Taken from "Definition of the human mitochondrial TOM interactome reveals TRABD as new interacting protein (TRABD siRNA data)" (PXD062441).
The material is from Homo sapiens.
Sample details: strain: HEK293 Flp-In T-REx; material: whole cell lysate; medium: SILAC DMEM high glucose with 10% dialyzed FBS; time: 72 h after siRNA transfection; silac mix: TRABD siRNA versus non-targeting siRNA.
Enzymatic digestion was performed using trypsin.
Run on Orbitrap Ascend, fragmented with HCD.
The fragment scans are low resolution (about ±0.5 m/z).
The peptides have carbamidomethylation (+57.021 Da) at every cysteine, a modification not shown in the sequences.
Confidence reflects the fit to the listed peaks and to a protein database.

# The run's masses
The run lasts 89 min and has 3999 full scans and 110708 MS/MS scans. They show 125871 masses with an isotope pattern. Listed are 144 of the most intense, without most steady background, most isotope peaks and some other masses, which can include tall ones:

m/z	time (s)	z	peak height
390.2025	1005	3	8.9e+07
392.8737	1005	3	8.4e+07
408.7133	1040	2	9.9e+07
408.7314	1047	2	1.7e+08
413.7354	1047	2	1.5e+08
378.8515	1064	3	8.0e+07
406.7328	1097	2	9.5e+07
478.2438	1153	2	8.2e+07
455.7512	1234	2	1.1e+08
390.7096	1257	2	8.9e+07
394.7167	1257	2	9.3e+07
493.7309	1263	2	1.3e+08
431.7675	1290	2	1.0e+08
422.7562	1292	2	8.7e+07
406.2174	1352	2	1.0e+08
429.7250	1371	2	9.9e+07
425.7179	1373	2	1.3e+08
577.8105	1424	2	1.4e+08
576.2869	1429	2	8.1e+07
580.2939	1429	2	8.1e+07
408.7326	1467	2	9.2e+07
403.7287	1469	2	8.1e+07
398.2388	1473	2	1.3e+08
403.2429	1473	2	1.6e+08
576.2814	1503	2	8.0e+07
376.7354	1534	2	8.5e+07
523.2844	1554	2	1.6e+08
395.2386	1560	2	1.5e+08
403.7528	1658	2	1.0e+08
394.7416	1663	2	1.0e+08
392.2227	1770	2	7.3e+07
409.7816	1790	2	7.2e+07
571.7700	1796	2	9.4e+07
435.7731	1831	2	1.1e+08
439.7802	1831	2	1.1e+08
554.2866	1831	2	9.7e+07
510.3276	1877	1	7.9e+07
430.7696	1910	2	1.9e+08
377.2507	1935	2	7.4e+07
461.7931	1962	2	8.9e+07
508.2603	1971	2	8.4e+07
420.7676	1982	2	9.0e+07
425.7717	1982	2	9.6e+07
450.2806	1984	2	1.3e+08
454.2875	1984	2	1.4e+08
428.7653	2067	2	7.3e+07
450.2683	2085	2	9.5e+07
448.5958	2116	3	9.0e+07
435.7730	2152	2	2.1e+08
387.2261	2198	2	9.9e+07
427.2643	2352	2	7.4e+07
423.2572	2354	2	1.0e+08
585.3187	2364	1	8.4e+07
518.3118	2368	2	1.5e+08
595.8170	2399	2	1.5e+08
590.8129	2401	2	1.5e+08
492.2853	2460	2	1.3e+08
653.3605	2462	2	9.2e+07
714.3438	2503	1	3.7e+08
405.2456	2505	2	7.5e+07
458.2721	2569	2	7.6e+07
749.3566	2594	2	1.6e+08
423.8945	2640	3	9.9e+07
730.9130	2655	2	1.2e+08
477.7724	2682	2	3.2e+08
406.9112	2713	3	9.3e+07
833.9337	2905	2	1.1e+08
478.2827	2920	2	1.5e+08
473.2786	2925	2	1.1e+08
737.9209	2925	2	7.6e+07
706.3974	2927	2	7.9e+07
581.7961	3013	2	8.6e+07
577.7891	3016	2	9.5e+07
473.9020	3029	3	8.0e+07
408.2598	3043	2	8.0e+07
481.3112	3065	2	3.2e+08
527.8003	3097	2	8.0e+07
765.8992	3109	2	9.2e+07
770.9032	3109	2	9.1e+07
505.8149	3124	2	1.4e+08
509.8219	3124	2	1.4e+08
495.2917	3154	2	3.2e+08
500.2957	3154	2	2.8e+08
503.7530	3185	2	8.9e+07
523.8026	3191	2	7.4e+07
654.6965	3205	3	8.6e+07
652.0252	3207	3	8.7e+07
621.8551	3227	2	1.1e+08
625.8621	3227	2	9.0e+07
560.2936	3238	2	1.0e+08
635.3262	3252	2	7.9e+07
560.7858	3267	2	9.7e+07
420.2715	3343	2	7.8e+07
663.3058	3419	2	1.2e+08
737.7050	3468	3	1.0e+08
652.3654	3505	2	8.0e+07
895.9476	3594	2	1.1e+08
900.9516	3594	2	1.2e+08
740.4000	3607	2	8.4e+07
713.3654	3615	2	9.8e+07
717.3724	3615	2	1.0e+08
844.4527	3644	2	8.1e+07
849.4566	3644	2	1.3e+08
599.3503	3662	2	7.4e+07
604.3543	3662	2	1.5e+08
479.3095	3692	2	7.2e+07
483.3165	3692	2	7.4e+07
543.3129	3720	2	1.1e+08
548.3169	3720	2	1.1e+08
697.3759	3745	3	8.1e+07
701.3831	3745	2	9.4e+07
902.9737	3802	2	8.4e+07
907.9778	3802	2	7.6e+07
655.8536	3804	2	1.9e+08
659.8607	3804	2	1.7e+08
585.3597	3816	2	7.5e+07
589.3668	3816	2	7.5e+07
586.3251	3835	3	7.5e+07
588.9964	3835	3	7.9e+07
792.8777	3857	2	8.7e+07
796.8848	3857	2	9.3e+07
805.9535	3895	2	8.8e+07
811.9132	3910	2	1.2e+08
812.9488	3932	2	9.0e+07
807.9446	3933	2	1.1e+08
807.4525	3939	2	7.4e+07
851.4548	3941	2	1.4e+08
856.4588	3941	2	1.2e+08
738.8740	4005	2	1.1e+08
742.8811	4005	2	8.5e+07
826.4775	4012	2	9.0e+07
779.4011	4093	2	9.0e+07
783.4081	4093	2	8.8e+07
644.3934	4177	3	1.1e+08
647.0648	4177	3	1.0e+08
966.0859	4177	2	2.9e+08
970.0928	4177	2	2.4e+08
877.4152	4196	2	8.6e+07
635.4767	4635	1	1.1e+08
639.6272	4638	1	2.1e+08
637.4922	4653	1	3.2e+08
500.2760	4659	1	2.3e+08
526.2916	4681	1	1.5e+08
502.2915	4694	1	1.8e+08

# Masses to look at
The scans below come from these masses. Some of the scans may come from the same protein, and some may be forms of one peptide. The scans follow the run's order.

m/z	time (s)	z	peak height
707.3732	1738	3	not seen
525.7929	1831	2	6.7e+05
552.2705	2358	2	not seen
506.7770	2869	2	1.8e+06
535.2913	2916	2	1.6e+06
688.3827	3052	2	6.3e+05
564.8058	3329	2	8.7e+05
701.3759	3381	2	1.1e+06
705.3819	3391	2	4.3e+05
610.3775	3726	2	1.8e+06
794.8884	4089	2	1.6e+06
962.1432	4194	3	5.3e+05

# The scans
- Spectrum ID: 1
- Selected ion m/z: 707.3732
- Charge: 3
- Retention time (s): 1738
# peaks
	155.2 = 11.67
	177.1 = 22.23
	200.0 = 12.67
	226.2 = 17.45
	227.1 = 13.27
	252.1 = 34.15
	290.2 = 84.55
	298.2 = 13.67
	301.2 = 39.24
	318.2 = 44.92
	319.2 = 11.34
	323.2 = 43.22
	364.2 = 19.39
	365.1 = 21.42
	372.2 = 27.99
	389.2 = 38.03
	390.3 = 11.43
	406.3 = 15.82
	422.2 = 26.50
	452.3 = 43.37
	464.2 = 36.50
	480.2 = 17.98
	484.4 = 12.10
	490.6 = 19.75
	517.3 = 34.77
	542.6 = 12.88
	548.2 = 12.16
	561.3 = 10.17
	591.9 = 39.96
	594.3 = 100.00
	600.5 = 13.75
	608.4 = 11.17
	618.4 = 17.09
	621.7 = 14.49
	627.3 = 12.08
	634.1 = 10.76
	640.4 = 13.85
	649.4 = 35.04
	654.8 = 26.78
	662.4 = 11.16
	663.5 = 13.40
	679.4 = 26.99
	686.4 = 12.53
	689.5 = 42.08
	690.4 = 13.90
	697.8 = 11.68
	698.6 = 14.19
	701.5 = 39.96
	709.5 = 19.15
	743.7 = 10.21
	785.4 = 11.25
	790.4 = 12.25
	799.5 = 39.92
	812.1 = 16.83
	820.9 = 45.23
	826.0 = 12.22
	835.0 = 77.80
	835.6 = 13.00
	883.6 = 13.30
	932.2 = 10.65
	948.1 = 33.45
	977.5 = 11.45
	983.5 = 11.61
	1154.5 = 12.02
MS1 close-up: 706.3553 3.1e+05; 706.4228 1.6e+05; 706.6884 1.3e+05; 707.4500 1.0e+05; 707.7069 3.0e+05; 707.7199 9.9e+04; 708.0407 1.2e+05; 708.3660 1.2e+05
Call: R[Label:13C(6)15N(4)]PLR[Label:13C(6)15N(4)]PQVVTDDDGQAPEAK[Label:13C(6)15N(2)]
Reliability: almost certain
Protein: Adipocyte plasma membrane-associated protein (APMAP, Q9HDC9)
What each peak is:
y1+: 155.2
y2+: 226.2
y4+: 452.3
b10++: 591.9
y12++: 627.3
b5+: 640.4
b11++: 649.4
p-H2O+++: 701.5
b14-H2O++: 790.4
b14++: 799.5
b15-H2O++: 826.0
b15++: 835.0
b16++: 883.6
b17++: 948.1
y18++: 977.5
b18++: 983.5
y11+: 1154.5

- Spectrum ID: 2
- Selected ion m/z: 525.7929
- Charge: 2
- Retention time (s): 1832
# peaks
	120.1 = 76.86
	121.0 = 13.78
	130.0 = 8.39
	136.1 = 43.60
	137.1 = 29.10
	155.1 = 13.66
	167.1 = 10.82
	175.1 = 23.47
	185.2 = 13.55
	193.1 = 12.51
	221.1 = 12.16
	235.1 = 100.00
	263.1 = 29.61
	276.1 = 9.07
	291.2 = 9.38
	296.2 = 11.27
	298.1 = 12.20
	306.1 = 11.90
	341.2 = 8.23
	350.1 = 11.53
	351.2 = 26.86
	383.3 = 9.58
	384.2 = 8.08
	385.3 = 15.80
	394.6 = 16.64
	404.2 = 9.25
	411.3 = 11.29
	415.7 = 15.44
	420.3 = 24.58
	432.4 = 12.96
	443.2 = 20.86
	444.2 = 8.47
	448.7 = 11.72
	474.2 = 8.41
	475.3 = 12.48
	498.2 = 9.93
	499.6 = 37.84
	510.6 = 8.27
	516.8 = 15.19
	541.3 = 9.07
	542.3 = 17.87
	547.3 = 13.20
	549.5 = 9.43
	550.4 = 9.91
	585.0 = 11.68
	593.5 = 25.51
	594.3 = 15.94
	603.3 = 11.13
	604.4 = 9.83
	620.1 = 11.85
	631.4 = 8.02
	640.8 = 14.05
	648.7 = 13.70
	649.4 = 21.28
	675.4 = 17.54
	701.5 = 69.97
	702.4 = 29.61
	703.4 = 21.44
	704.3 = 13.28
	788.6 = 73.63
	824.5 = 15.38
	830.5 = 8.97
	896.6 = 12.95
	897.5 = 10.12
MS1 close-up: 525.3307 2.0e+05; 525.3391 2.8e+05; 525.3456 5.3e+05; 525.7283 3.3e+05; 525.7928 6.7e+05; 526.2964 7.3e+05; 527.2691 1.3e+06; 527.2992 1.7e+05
Call: DFSPEALK[Label:13C(6)15N(2)]K[Label:13C(6)15N(2)]
Reliability: almost certain
Protein: Eukaryotic translation initiation factor 3 subunit H (EIF3H, O15372)
What each peak is:
imm(F): 120.1
y1+: 155.1
a2+: 235.1
b2+: 263.1
y2+: 291.2
b3+: 350.1
y3+: 404.2
y4+: 475.3
p-H2O++: 516.8
y6+: 701.5
y6+ iso1: 702.4
y7+: 788.6
b8+: 896.6

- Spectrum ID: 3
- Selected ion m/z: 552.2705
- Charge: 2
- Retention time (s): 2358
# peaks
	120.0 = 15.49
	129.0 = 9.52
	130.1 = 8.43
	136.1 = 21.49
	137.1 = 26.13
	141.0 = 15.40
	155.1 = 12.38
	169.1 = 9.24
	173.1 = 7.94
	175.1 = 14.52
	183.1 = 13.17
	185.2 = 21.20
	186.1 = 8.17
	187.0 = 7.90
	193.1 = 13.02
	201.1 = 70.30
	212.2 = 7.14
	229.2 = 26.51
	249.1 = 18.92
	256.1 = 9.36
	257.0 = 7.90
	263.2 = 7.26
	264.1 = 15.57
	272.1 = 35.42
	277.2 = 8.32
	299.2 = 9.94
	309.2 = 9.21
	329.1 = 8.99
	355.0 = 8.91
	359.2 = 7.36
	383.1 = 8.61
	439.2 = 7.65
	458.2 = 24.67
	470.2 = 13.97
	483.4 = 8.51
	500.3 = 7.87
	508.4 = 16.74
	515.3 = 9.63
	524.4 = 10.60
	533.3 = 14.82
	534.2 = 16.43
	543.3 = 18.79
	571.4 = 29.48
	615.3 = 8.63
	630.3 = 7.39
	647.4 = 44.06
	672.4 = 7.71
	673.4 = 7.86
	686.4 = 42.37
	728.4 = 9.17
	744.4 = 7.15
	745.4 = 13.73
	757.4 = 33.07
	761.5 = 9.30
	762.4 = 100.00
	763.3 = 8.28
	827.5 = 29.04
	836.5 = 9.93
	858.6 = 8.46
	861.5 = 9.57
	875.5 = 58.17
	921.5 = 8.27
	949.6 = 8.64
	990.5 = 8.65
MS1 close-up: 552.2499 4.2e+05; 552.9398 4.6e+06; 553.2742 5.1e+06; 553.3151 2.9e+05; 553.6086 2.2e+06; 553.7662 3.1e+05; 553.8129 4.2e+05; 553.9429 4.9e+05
Call: DLIDNSFNR[Label:13C(6)15N(4)]
Reliability: almost certain
Protein: pre-rRNA 2'-O-ribose RNA methyltransferase FTSJ3 (FTSJ3, Q8IY81)
What each peak is:
imm(F): 120.0
y1+: 185.2
a2+: 201.1
b2-NH3+: 212.2
b2+: 229.2
y2+: 299.2
b4-H2O+: 439.2
y4-H2O+: 515.3
y4+: 533.3
b5+: 571.4
y5+: 647.4
y6-H2O+: 744.4
y6-NH3+: 745.4
y6+: 762.4
y6+ iso1: 763.3
y7+: 875.5

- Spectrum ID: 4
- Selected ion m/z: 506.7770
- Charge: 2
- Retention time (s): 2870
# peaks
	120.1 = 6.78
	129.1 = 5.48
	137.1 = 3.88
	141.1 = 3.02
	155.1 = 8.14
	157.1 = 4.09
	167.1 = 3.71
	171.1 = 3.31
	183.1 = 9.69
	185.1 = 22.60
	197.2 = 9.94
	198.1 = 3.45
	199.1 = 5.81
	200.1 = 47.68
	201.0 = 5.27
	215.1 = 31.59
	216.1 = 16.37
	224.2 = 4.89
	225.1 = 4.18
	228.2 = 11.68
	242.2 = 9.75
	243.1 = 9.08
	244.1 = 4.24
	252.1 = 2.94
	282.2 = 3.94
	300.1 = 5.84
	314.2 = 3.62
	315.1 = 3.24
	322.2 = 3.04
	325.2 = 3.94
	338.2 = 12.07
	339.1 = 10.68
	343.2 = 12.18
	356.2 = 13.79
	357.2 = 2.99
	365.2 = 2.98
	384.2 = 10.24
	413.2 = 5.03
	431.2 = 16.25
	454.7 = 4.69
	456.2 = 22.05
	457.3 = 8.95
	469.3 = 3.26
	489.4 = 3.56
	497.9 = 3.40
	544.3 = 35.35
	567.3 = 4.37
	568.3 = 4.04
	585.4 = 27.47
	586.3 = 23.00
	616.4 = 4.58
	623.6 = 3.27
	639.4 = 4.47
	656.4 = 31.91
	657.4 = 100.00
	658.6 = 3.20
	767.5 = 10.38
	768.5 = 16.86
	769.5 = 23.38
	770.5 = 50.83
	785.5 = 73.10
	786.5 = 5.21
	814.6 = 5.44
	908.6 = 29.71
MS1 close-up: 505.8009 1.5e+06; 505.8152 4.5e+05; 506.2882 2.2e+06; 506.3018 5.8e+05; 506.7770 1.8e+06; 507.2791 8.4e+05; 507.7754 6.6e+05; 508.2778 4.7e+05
Call: NLQLLMDR[Label:13C(6)15N(4)]
Reliability: almost certain
Protein: Eukaryotic translation initiation factor 3 subunit H (EIF3H, O15372)
What each peak is:
y1-H2O+: 167.1
y1+: 185.1
a2+: 200.1
b2+: 228.2
y2-H2O+: 282.2
y2+: 300.1
b3-H2O+: 338.2
b3+: 356.2
b3+ iso1: 357.2
y6-H2O++: 384.2
y3-H2O+: 413.2
y3+: 431.2
b4+: 469.3
p-H2O++: 497.9
y4+: 544.3
y5-H2O+: 639.4
y5+: 657.4
y5+ iso1: 658.6
y6-H2O+: 767.5
y6-NH3+: 768.5
y6+: 785.5
y6+ iso1: 786.5

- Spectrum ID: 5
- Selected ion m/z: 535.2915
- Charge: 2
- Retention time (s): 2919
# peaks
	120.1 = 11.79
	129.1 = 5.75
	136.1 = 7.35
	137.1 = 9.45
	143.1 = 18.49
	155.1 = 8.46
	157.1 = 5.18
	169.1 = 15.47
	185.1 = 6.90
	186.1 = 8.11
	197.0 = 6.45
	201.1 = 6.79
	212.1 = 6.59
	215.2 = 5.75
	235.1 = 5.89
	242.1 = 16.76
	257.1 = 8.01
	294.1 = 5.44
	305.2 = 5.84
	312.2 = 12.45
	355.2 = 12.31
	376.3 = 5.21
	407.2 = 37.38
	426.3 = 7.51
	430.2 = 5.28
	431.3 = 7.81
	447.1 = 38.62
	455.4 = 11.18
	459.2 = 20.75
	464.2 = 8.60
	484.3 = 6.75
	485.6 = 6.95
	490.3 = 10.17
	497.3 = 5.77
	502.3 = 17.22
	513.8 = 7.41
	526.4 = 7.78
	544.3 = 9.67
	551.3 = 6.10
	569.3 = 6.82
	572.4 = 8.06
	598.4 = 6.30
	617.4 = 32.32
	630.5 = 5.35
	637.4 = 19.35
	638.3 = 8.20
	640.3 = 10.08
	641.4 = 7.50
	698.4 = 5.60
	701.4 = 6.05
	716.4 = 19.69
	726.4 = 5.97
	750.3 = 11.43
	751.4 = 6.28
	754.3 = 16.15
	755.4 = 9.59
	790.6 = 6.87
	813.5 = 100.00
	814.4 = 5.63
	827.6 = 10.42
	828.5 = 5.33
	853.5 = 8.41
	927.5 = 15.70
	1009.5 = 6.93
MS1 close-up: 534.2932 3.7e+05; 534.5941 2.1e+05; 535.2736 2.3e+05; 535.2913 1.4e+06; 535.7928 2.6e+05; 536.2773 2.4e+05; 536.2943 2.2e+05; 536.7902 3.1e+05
Call: AANPVDFLSK[Label:13C(6)15N(2)]
Reliability: almost certain
Protein: pre-rRNA 2'-O-ribose RNA methyltransferase FTSJ3 (FTSJ3, Q8IY81)
What each peak is:
imm(F): 120.1
y1-H2O+: 137.1
b2+: 143.1
y1+: 155.1
y2+: 242.1
b3+: 257.1
y3+: 355.2
y7++: 407.2
y8-H2O++: 455.4
y8++: 464.2
y4-H2O+: 484.3
y4+: 502.3
p-H2O++: 526.4
b6-NH3+: 551.3
y5+: 617.4
y6+: 716.4
y7+: 813.5
y7+ iso1: 814.4
y8+: 927.5

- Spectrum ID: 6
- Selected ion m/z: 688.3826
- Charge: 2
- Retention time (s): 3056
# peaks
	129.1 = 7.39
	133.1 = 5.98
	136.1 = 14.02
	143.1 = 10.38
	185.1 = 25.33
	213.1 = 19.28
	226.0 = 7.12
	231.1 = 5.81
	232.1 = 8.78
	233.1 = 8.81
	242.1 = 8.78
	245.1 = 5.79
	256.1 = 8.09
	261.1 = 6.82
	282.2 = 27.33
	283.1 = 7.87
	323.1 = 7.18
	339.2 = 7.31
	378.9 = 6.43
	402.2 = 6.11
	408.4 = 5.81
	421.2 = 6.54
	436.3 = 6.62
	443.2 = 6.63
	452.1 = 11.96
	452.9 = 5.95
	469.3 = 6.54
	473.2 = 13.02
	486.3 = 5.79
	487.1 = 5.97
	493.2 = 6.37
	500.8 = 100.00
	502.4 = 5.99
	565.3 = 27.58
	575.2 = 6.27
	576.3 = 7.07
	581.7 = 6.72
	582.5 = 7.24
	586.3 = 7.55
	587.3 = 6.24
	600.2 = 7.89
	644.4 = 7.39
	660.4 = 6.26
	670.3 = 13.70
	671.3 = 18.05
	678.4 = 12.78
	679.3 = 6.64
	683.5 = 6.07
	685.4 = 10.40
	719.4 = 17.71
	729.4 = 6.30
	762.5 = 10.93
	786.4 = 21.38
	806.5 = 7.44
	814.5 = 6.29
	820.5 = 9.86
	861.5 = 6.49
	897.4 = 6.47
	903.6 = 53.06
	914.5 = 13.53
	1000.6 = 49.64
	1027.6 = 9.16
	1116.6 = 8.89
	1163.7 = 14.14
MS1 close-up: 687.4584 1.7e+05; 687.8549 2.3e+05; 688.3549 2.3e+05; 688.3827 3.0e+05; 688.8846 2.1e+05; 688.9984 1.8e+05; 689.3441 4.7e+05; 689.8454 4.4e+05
Call: IVYPPQLPGEPR[Label:13C(6)15N(4)]
Reliability: almost certain
Protein: Large ribosomal subunit protein uL22m (MRPL22, Q9NWU5)
What each peak is:
imm(Y): 136.1
y1+ or a2+: 185.1
b2+: 213.1
y2+: 282.2
y8++: 452.1
b4+: 473.2
y9++: 500.8
y5+: 565.3
y10++: 582.5
y6-H2O+: 660.4
y6+: 678.4
y6+ iso1: 679.3
y7+: 806.5
y8+: 903.6
y9+: 1000.6
y10+: 1163.7

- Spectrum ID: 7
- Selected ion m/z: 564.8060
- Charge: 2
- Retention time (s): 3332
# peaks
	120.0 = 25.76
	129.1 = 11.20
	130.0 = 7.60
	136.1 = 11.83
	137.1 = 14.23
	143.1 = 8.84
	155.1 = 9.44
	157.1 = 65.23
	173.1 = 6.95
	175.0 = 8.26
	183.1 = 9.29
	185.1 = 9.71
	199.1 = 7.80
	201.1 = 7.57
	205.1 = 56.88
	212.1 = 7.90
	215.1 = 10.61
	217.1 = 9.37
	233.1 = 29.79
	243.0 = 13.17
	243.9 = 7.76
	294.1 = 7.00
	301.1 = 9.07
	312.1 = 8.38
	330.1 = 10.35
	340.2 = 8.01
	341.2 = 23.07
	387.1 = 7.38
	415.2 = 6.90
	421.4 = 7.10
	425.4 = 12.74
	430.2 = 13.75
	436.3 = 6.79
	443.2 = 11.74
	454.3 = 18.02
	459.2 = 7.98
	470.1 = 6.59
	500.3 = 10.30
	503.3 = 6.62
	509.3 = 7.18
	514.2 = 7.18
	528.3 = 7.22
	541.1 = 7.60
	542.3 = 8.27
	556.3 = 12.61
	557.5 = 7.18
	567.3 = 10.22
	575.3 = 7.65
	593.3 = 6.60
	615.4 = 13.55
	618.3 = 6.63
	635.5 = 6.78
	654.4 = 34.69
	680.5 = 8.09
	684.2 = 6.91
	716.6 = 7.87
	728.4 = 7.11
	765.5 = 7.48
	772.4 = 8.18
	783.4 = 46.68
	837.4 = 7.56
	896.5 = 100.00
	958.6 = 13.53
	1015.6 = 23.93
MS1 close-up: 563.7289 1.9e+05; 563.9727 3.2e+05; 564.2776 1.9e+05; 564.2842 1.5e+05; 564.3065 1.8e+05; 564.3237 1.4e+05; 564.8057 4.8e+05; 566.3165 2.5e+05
Call: TMLESLIADK[Label:13C(6)15N(2)]
Reliability: almost certain
Protein: Cytoplasmic FMR1-interacting protein 1 (CYFIP1, Q7L576) (or a close relative)
What each peak is:
y1-H2O+: 137.1
y1+: 155.1
a2+: 205.1
b2-H2O+: 215.1
b2+: 233.1
y3+: 341.2
y4-H2O+: 436.3
y4+: 454.3
y5+: 567.3
y6+: 654.4
y7-H2O+: 765.5
y7+: 783.4
y8+: 896.5

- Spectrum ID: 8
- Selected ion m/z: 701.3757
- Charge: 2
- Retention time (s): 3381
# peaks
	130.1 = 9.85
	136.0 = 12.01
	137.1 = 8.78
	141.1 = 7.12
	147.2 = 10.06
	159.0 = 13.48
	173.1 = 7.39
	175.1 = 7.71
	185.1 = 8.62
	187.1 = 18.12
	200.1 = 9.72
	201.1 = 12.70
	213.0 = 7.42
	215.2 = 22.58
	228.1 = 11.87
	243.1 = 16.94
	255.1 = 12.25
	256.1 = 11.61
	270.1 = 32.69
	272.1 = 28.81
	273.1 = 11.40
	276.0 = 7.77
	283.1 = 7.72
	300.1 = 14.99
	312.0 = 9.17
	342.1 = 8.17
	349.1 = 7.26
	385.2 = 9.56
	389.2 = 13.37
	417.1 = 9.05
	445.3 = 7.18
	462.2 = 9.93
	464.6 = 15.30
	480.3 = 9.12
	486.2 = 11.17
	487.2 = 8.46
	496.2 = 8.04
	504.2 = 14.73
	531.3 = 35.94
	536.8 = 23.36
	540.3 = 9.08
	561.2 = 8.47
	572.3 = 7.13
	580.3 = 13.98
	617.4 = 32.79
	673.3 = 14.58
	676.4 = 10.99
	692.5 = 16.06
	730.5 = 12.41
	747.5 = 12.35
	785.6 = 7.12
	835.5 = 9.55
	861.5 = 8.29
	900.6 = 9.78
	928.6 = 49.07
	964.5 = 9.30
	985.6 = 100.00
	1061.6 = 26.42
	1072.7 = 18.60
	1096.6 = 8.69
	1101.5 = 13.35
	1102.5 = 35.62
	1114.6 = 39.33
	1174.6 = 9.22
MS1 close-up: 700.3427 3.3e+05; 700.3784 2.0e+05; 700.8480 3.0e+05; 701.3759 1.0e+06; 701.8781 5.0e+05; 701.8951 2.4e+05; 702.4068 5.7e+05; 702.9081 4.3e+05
Call: SSLEGPTILDIEK
Reliability: almost certain
Protein: Cytoplasmic FMR1-interacting protein 1 (CYFIP1, Q7L576)
What each peak is:
y1-NH3+: 130.1
y1+ or a2+: 147.2
b2+: 175.1
b3-H2O+: 270.1
y2+: 276.0
y3+ or a4+: 389.2
b4+: 417.1
y4+: 504.2
y5+: 617.4
p-H2O++: 692.5
y6+: 730.5
b8+: 785.6
y8+: 928.6
y9+: 985.6
y10-H2O+: 1096.6
y10+: 1114.6

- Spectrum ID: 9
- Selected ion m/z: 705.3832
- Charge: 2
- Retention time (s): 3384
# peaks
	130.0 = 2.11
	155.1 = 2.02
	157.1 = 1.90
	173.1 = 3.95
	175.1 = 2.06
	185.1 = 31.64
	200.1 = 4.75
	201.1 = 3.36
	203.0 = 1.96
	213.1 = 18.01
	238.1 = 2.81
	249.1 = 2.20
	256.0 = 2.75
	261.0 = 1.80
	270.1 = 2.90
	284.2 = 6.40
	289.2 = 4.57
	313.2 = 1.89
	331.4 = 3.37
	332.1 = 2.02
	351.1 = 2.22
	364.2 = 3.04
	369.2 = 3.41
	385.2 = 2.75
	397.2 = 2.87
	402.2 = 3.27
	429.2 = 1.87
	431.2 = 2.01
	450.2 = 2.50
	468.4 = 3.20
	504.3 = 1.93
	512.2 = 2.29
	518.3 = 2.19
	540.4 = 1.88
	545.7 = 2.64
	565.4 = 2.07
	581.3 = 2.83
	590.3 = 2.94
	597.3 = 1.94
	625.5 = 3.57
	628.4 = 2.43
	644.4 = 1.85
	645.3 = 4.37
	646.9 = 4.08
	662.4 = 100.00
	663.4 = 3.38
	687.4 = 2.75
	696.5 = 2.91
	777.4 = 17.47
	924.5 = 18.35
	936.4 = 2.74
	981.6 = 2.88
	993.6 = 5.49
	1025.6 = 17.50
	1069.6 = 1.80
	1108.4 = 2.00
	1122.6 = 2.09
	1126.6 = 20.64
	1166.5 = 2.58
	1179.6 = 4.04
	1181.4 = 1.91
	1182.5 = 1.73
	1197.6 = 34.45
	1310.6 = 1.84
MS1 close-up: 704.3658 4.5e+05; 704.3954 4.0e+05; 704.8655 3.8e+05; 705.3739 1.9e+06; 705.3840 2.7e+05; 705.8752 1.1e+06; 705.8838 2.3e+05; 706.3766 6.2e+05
Relative to scan 8, the neutral mass is about 8.01 Da heavier. The peaks in common include scan 8's b2+. Moved by the same mass: scan 8's y2+ to 284.2, y4+ to 512.2, y5+ to 625.5, y8+ to 936.4, y9+ to 993.6.
Call: SSLEGPTILDIEK[Label:13C(6)15N(2)]
Reliability: highly likely
Protein: Cytoplasmic FMR1-interacting protein 1 (CYFIP1, Q7L576)
What each peak is:
y1+: 155.1
b2-H2O+: 157.1
b2+: 175.1
b3-H2O+: 270.1
y2+: 284.2
y3+: 397.2
y4+: 512.2
y5+: 625.5
p-H2O++: 696.5
y8+: 936.4
y9+: 993.6
y10+: 1122.6
b11+: 1126.6

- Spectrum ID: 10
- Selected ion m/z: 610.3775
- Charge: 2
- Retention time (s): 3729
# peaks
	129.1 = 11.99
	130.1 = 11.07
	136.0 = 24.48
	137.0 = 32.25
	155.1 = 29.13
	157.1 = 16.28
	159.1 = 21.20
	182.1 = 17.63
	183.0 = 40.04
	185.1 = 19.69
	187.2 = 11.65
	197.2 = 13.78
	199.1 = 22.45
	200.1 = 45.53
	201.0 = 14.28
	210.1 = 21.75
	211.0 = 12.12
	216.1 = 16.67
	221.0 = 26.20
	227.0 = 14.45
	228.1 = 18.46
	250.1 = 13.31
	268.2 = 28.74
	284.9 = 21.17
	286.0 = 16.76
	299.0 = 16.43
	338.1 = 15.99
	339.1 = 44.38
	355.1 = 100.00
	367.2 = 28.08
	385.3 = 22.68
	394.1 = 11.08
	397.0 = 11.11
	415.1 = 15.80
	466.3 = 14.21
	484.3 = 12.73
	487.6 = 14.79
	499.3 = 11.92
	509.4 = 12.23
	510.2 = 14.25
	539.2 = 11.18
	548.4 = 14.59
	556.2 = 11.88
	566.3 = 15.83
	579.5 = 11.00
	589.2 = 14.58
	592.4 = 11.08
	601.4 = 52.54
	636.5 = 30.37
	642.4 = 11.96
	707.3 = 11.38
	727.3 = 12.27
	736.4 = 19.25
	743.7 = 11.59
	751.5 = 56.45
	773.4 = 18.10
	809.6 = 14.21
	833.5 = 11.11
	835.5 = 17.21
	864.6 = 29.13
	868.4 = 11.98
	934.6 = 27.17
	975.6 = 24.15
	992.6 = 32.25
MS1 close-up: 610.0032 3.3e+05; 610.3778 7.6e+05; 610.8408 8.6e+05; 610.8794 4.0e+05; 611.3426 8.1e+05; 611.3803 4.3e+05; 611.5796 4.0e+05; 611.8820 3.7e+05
Call: QVQIDGLVVLK[Label:13C(6)15N(2)]
Reliability: almost certain
Protein: Eukaryotic translation initiation factor 3 subunit H (EIF3H, O15372)
What each peak is:
y1-H2O+: 137.0
y1+: 155.1
a2+: 200.1
b2-H2O+: 210.1
b2+: 228.1
y2+: 268.2
b3-H2O+: 338.1
b3-NH3+: 339.1
y3+: 367.2
y4+: 466.3
b5-H2O+: 566.3
y5+: 579.5
p-H2O++: 601.4
y6+: 636.5
b7-H2O+: 736.4
y7+: 751.5
b8-H2O+: 835.5
y8+: 864.6
b9-H2O+: 934.6
y9-NH3+: 975.6
y9+: 992.6

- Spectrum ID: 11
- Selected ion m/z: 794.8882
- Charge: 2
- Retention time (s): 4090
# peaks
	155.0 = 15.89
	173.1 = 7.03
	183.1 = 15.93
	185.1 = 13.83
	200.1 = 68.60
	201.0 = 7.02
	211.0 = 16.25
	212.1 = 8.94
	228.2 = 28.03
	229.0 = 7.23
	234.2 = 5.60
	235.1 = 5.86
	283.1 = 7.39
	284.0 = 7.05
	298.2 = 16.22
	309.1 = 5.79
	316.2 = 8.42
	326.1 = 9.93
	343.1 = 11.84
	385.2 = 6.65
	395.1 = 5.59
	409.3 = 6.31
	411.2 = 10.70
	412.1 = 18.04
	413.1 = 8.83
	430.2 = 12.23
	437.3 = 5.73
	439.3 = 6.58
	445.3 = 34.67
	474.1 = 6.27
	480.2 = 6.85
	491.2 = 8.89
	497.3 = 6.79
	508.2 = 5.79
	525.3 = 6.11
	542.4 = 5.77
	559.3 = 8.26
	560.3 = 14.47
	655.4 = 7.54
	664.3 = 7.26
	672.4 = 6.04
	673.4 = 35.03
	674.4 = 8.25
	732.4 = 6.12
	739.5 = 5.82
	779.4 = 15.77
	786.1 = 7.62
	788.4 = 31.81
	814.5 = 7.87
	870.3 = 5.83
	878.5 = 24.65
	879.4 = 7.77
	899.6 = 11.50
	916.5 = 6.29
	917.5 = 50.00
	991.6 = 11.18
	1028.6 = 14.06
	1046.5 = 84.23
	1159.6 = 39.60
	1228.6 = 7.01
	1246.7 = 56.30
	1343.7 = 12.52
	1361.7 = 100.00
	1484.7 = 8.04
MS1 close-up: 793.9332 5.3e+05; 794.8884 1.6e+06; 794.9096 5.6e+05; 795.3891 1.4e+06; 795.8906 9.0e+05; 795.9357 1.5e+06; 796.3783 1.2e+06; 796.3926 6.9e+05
Call: NLDSLEEDLDFLR[Label:13C(6)15N(4)]
Reliability: almost certain
Protein: Prefoldin subunit 3 (VBP1, P61758)
What each peak is:
y1+: 185.1
a2+: 200.1
b2-NH3+: 211.0
b2+: 228.2
y2+: 298.2
b3-NH3+: 326.1
b3+: 343.1
b4-H2O+: 412.1
b4+: 430.2
y3+: 445.3
b5-H2O+: 525.3
y4-H2O+: 542.4
y4+: 560.3
b6+: 672.4
y5+: 673.4
y5+ iso1: 674.4
p-H2O++: 786.1
y6+: 788.4
b8+: 916.5
y7+: 917.5
y8-H2O+: 1028.6
y8+: 1046.5
y9+: 1159.6
y10-H2O+: 1228.6
y10+: 1246.7
y11-H2O+: 1343.7
y11+: 1361.7

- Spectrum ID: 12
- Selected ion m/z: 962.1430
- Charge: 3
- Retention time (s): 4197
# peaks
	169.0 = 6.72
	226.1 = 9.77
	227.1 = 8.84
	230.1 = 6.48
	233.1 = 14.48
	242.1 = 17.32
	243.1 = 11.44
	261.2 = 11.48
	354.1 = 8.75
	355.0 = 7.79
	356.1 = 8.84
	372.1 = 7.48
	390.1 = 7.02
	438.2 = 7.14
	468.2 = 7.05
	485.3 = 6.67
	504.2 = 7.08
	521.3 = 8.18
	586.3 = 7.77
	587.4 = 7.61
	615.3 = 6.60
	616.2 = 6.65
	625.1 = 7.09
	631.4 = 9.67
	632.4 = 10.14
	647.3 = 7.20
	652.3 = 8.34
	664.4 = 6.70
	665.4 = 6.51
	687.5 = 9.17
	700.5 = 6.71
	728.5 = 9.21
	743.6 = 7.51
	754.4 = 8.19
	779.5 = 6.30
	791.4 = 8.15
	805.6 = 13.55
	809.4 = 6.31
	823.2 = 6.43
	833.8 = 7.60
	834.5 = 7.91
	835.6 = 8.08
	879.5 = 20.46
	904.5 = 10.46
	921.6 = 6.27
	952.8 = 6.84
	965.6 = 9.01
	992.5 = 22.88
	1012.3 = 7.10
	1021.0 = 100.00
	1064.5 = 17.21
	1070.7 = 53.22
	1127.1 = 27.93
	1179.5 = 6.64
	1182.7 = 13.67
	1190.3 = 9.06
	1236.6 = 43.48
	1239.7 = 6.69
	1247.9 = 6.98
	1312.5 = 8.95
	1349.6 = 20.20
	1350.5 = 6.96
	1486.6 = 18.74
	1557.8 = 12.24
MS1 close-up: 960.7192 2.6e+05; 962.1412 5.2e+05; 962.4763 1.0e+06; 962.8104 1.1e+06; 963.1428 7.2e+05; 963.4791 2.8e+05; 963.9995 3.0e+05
Call: LFENQLVGPESIAHIGDVMFTGTADGR[Label:13C(6)15N(4)]
Reliability: almost certain
Protein: Adipocyte plasma membrane-associated protein (APMAP, Q9HDC9)
What each peak is:
a2+: 233.1
y2+: 242.1
b2+: 261.2
b3-H2O+: 372.1
b3+: 390.1
b4+: 504.2
y6+: 586.3
b5-NH3+: 615.3
b5+: 632.4
y7+: 687.5
b6-NH3+: 728.5
y15++: 779.5
y8+: 834.5
y17++: 879.5
y9+: 965.6
y19++: 992.5
y20++: 1021.0
y10+: 1064.5
y21++: 1070.7
y22++: 1127.1
y11+: 1179.5
y12+: 1236.6
y25++: 1312.5
y13+: 1349.6
y13+ iso1: 1350.5
y14+: 1486.6
y15+: 1557.8

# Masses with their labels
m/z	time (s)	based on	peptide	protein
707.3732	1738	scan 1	R[Label:13C(6)15N(4)]PLR[Label:13C(6)15N(4)]PQVVTDDDGQAPEAK[Label:13C(6)15N(2)]	APMAP
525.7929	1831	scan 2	DFSPEALK[Label:13C(6)15N(2)]K[Label:13C(6)15N(2)]	EIF3H
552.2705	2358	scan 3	DLIDNSFNR[Label:13C(6)15N(4)]	FTSJ3
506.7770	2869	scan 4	NLQLLMDR[Label:13C(6)15N(4)]	EIF3H
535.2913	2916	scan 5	AANPVDFLSK[Label:13C(6)15N(2)]	FTSJ3
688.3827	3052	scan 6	IVYPPQLPGEPR[Label:13C(6)15N(4)]	MRPL22
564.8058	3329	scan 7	TMLESLIADK[Label:13C(6)15N(2)]	CYFIP1 (or a close relative)
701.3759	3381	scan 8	SSLEGPTILDIEK	CYFIP1
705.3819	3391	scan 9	SSLEGPTILDIEK[Label:13C(6)15N(2)]	CYFIP1
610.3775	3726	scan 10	QVQIDGLVVLK[Label:13C(6)15N(2)]	EIF3H
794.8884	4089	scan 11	NLDSLEEDLDFLR[Label:13C(6)15N(4)]	VBP1
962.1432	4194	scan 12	LFENQLVGPESIAHIGDVMFTGTADGR[Label:13C(6)15N(4)]	APMAP

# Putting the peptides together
- Scans 1 and 12: 2 peptides of Adipocyte plasma membrane-associated protein (APMAP, Q9HDC9). These scans cover residues 11-29 and 94-120 of its 416 residues.
- Scans 2, 4 and 10: 3 peptides of Eukaryotic translation initiation factor 3 subunit H (EIF3H, O15372). These scans cover residues 38-48, 181-189 and 242-249 of its 352 residues.
- Scans 3 and 5: 2 peptides of pre-rRNA 2'-O-ribose RNA methyltransferase FTSJ3 (FTSJ3, Q8IY81). These scans cover residues 260-269 and 683-691 of its 847 residues.
- Scans 7, 8 and 9: 2 peptides of Cytoplasmic FMR1-interacting protein 1 (CYFIP1, Q7L576). These scans cover residues 564-573 and 582-594 of its 1253 residues. 1 of the peptides could also come from a close relative.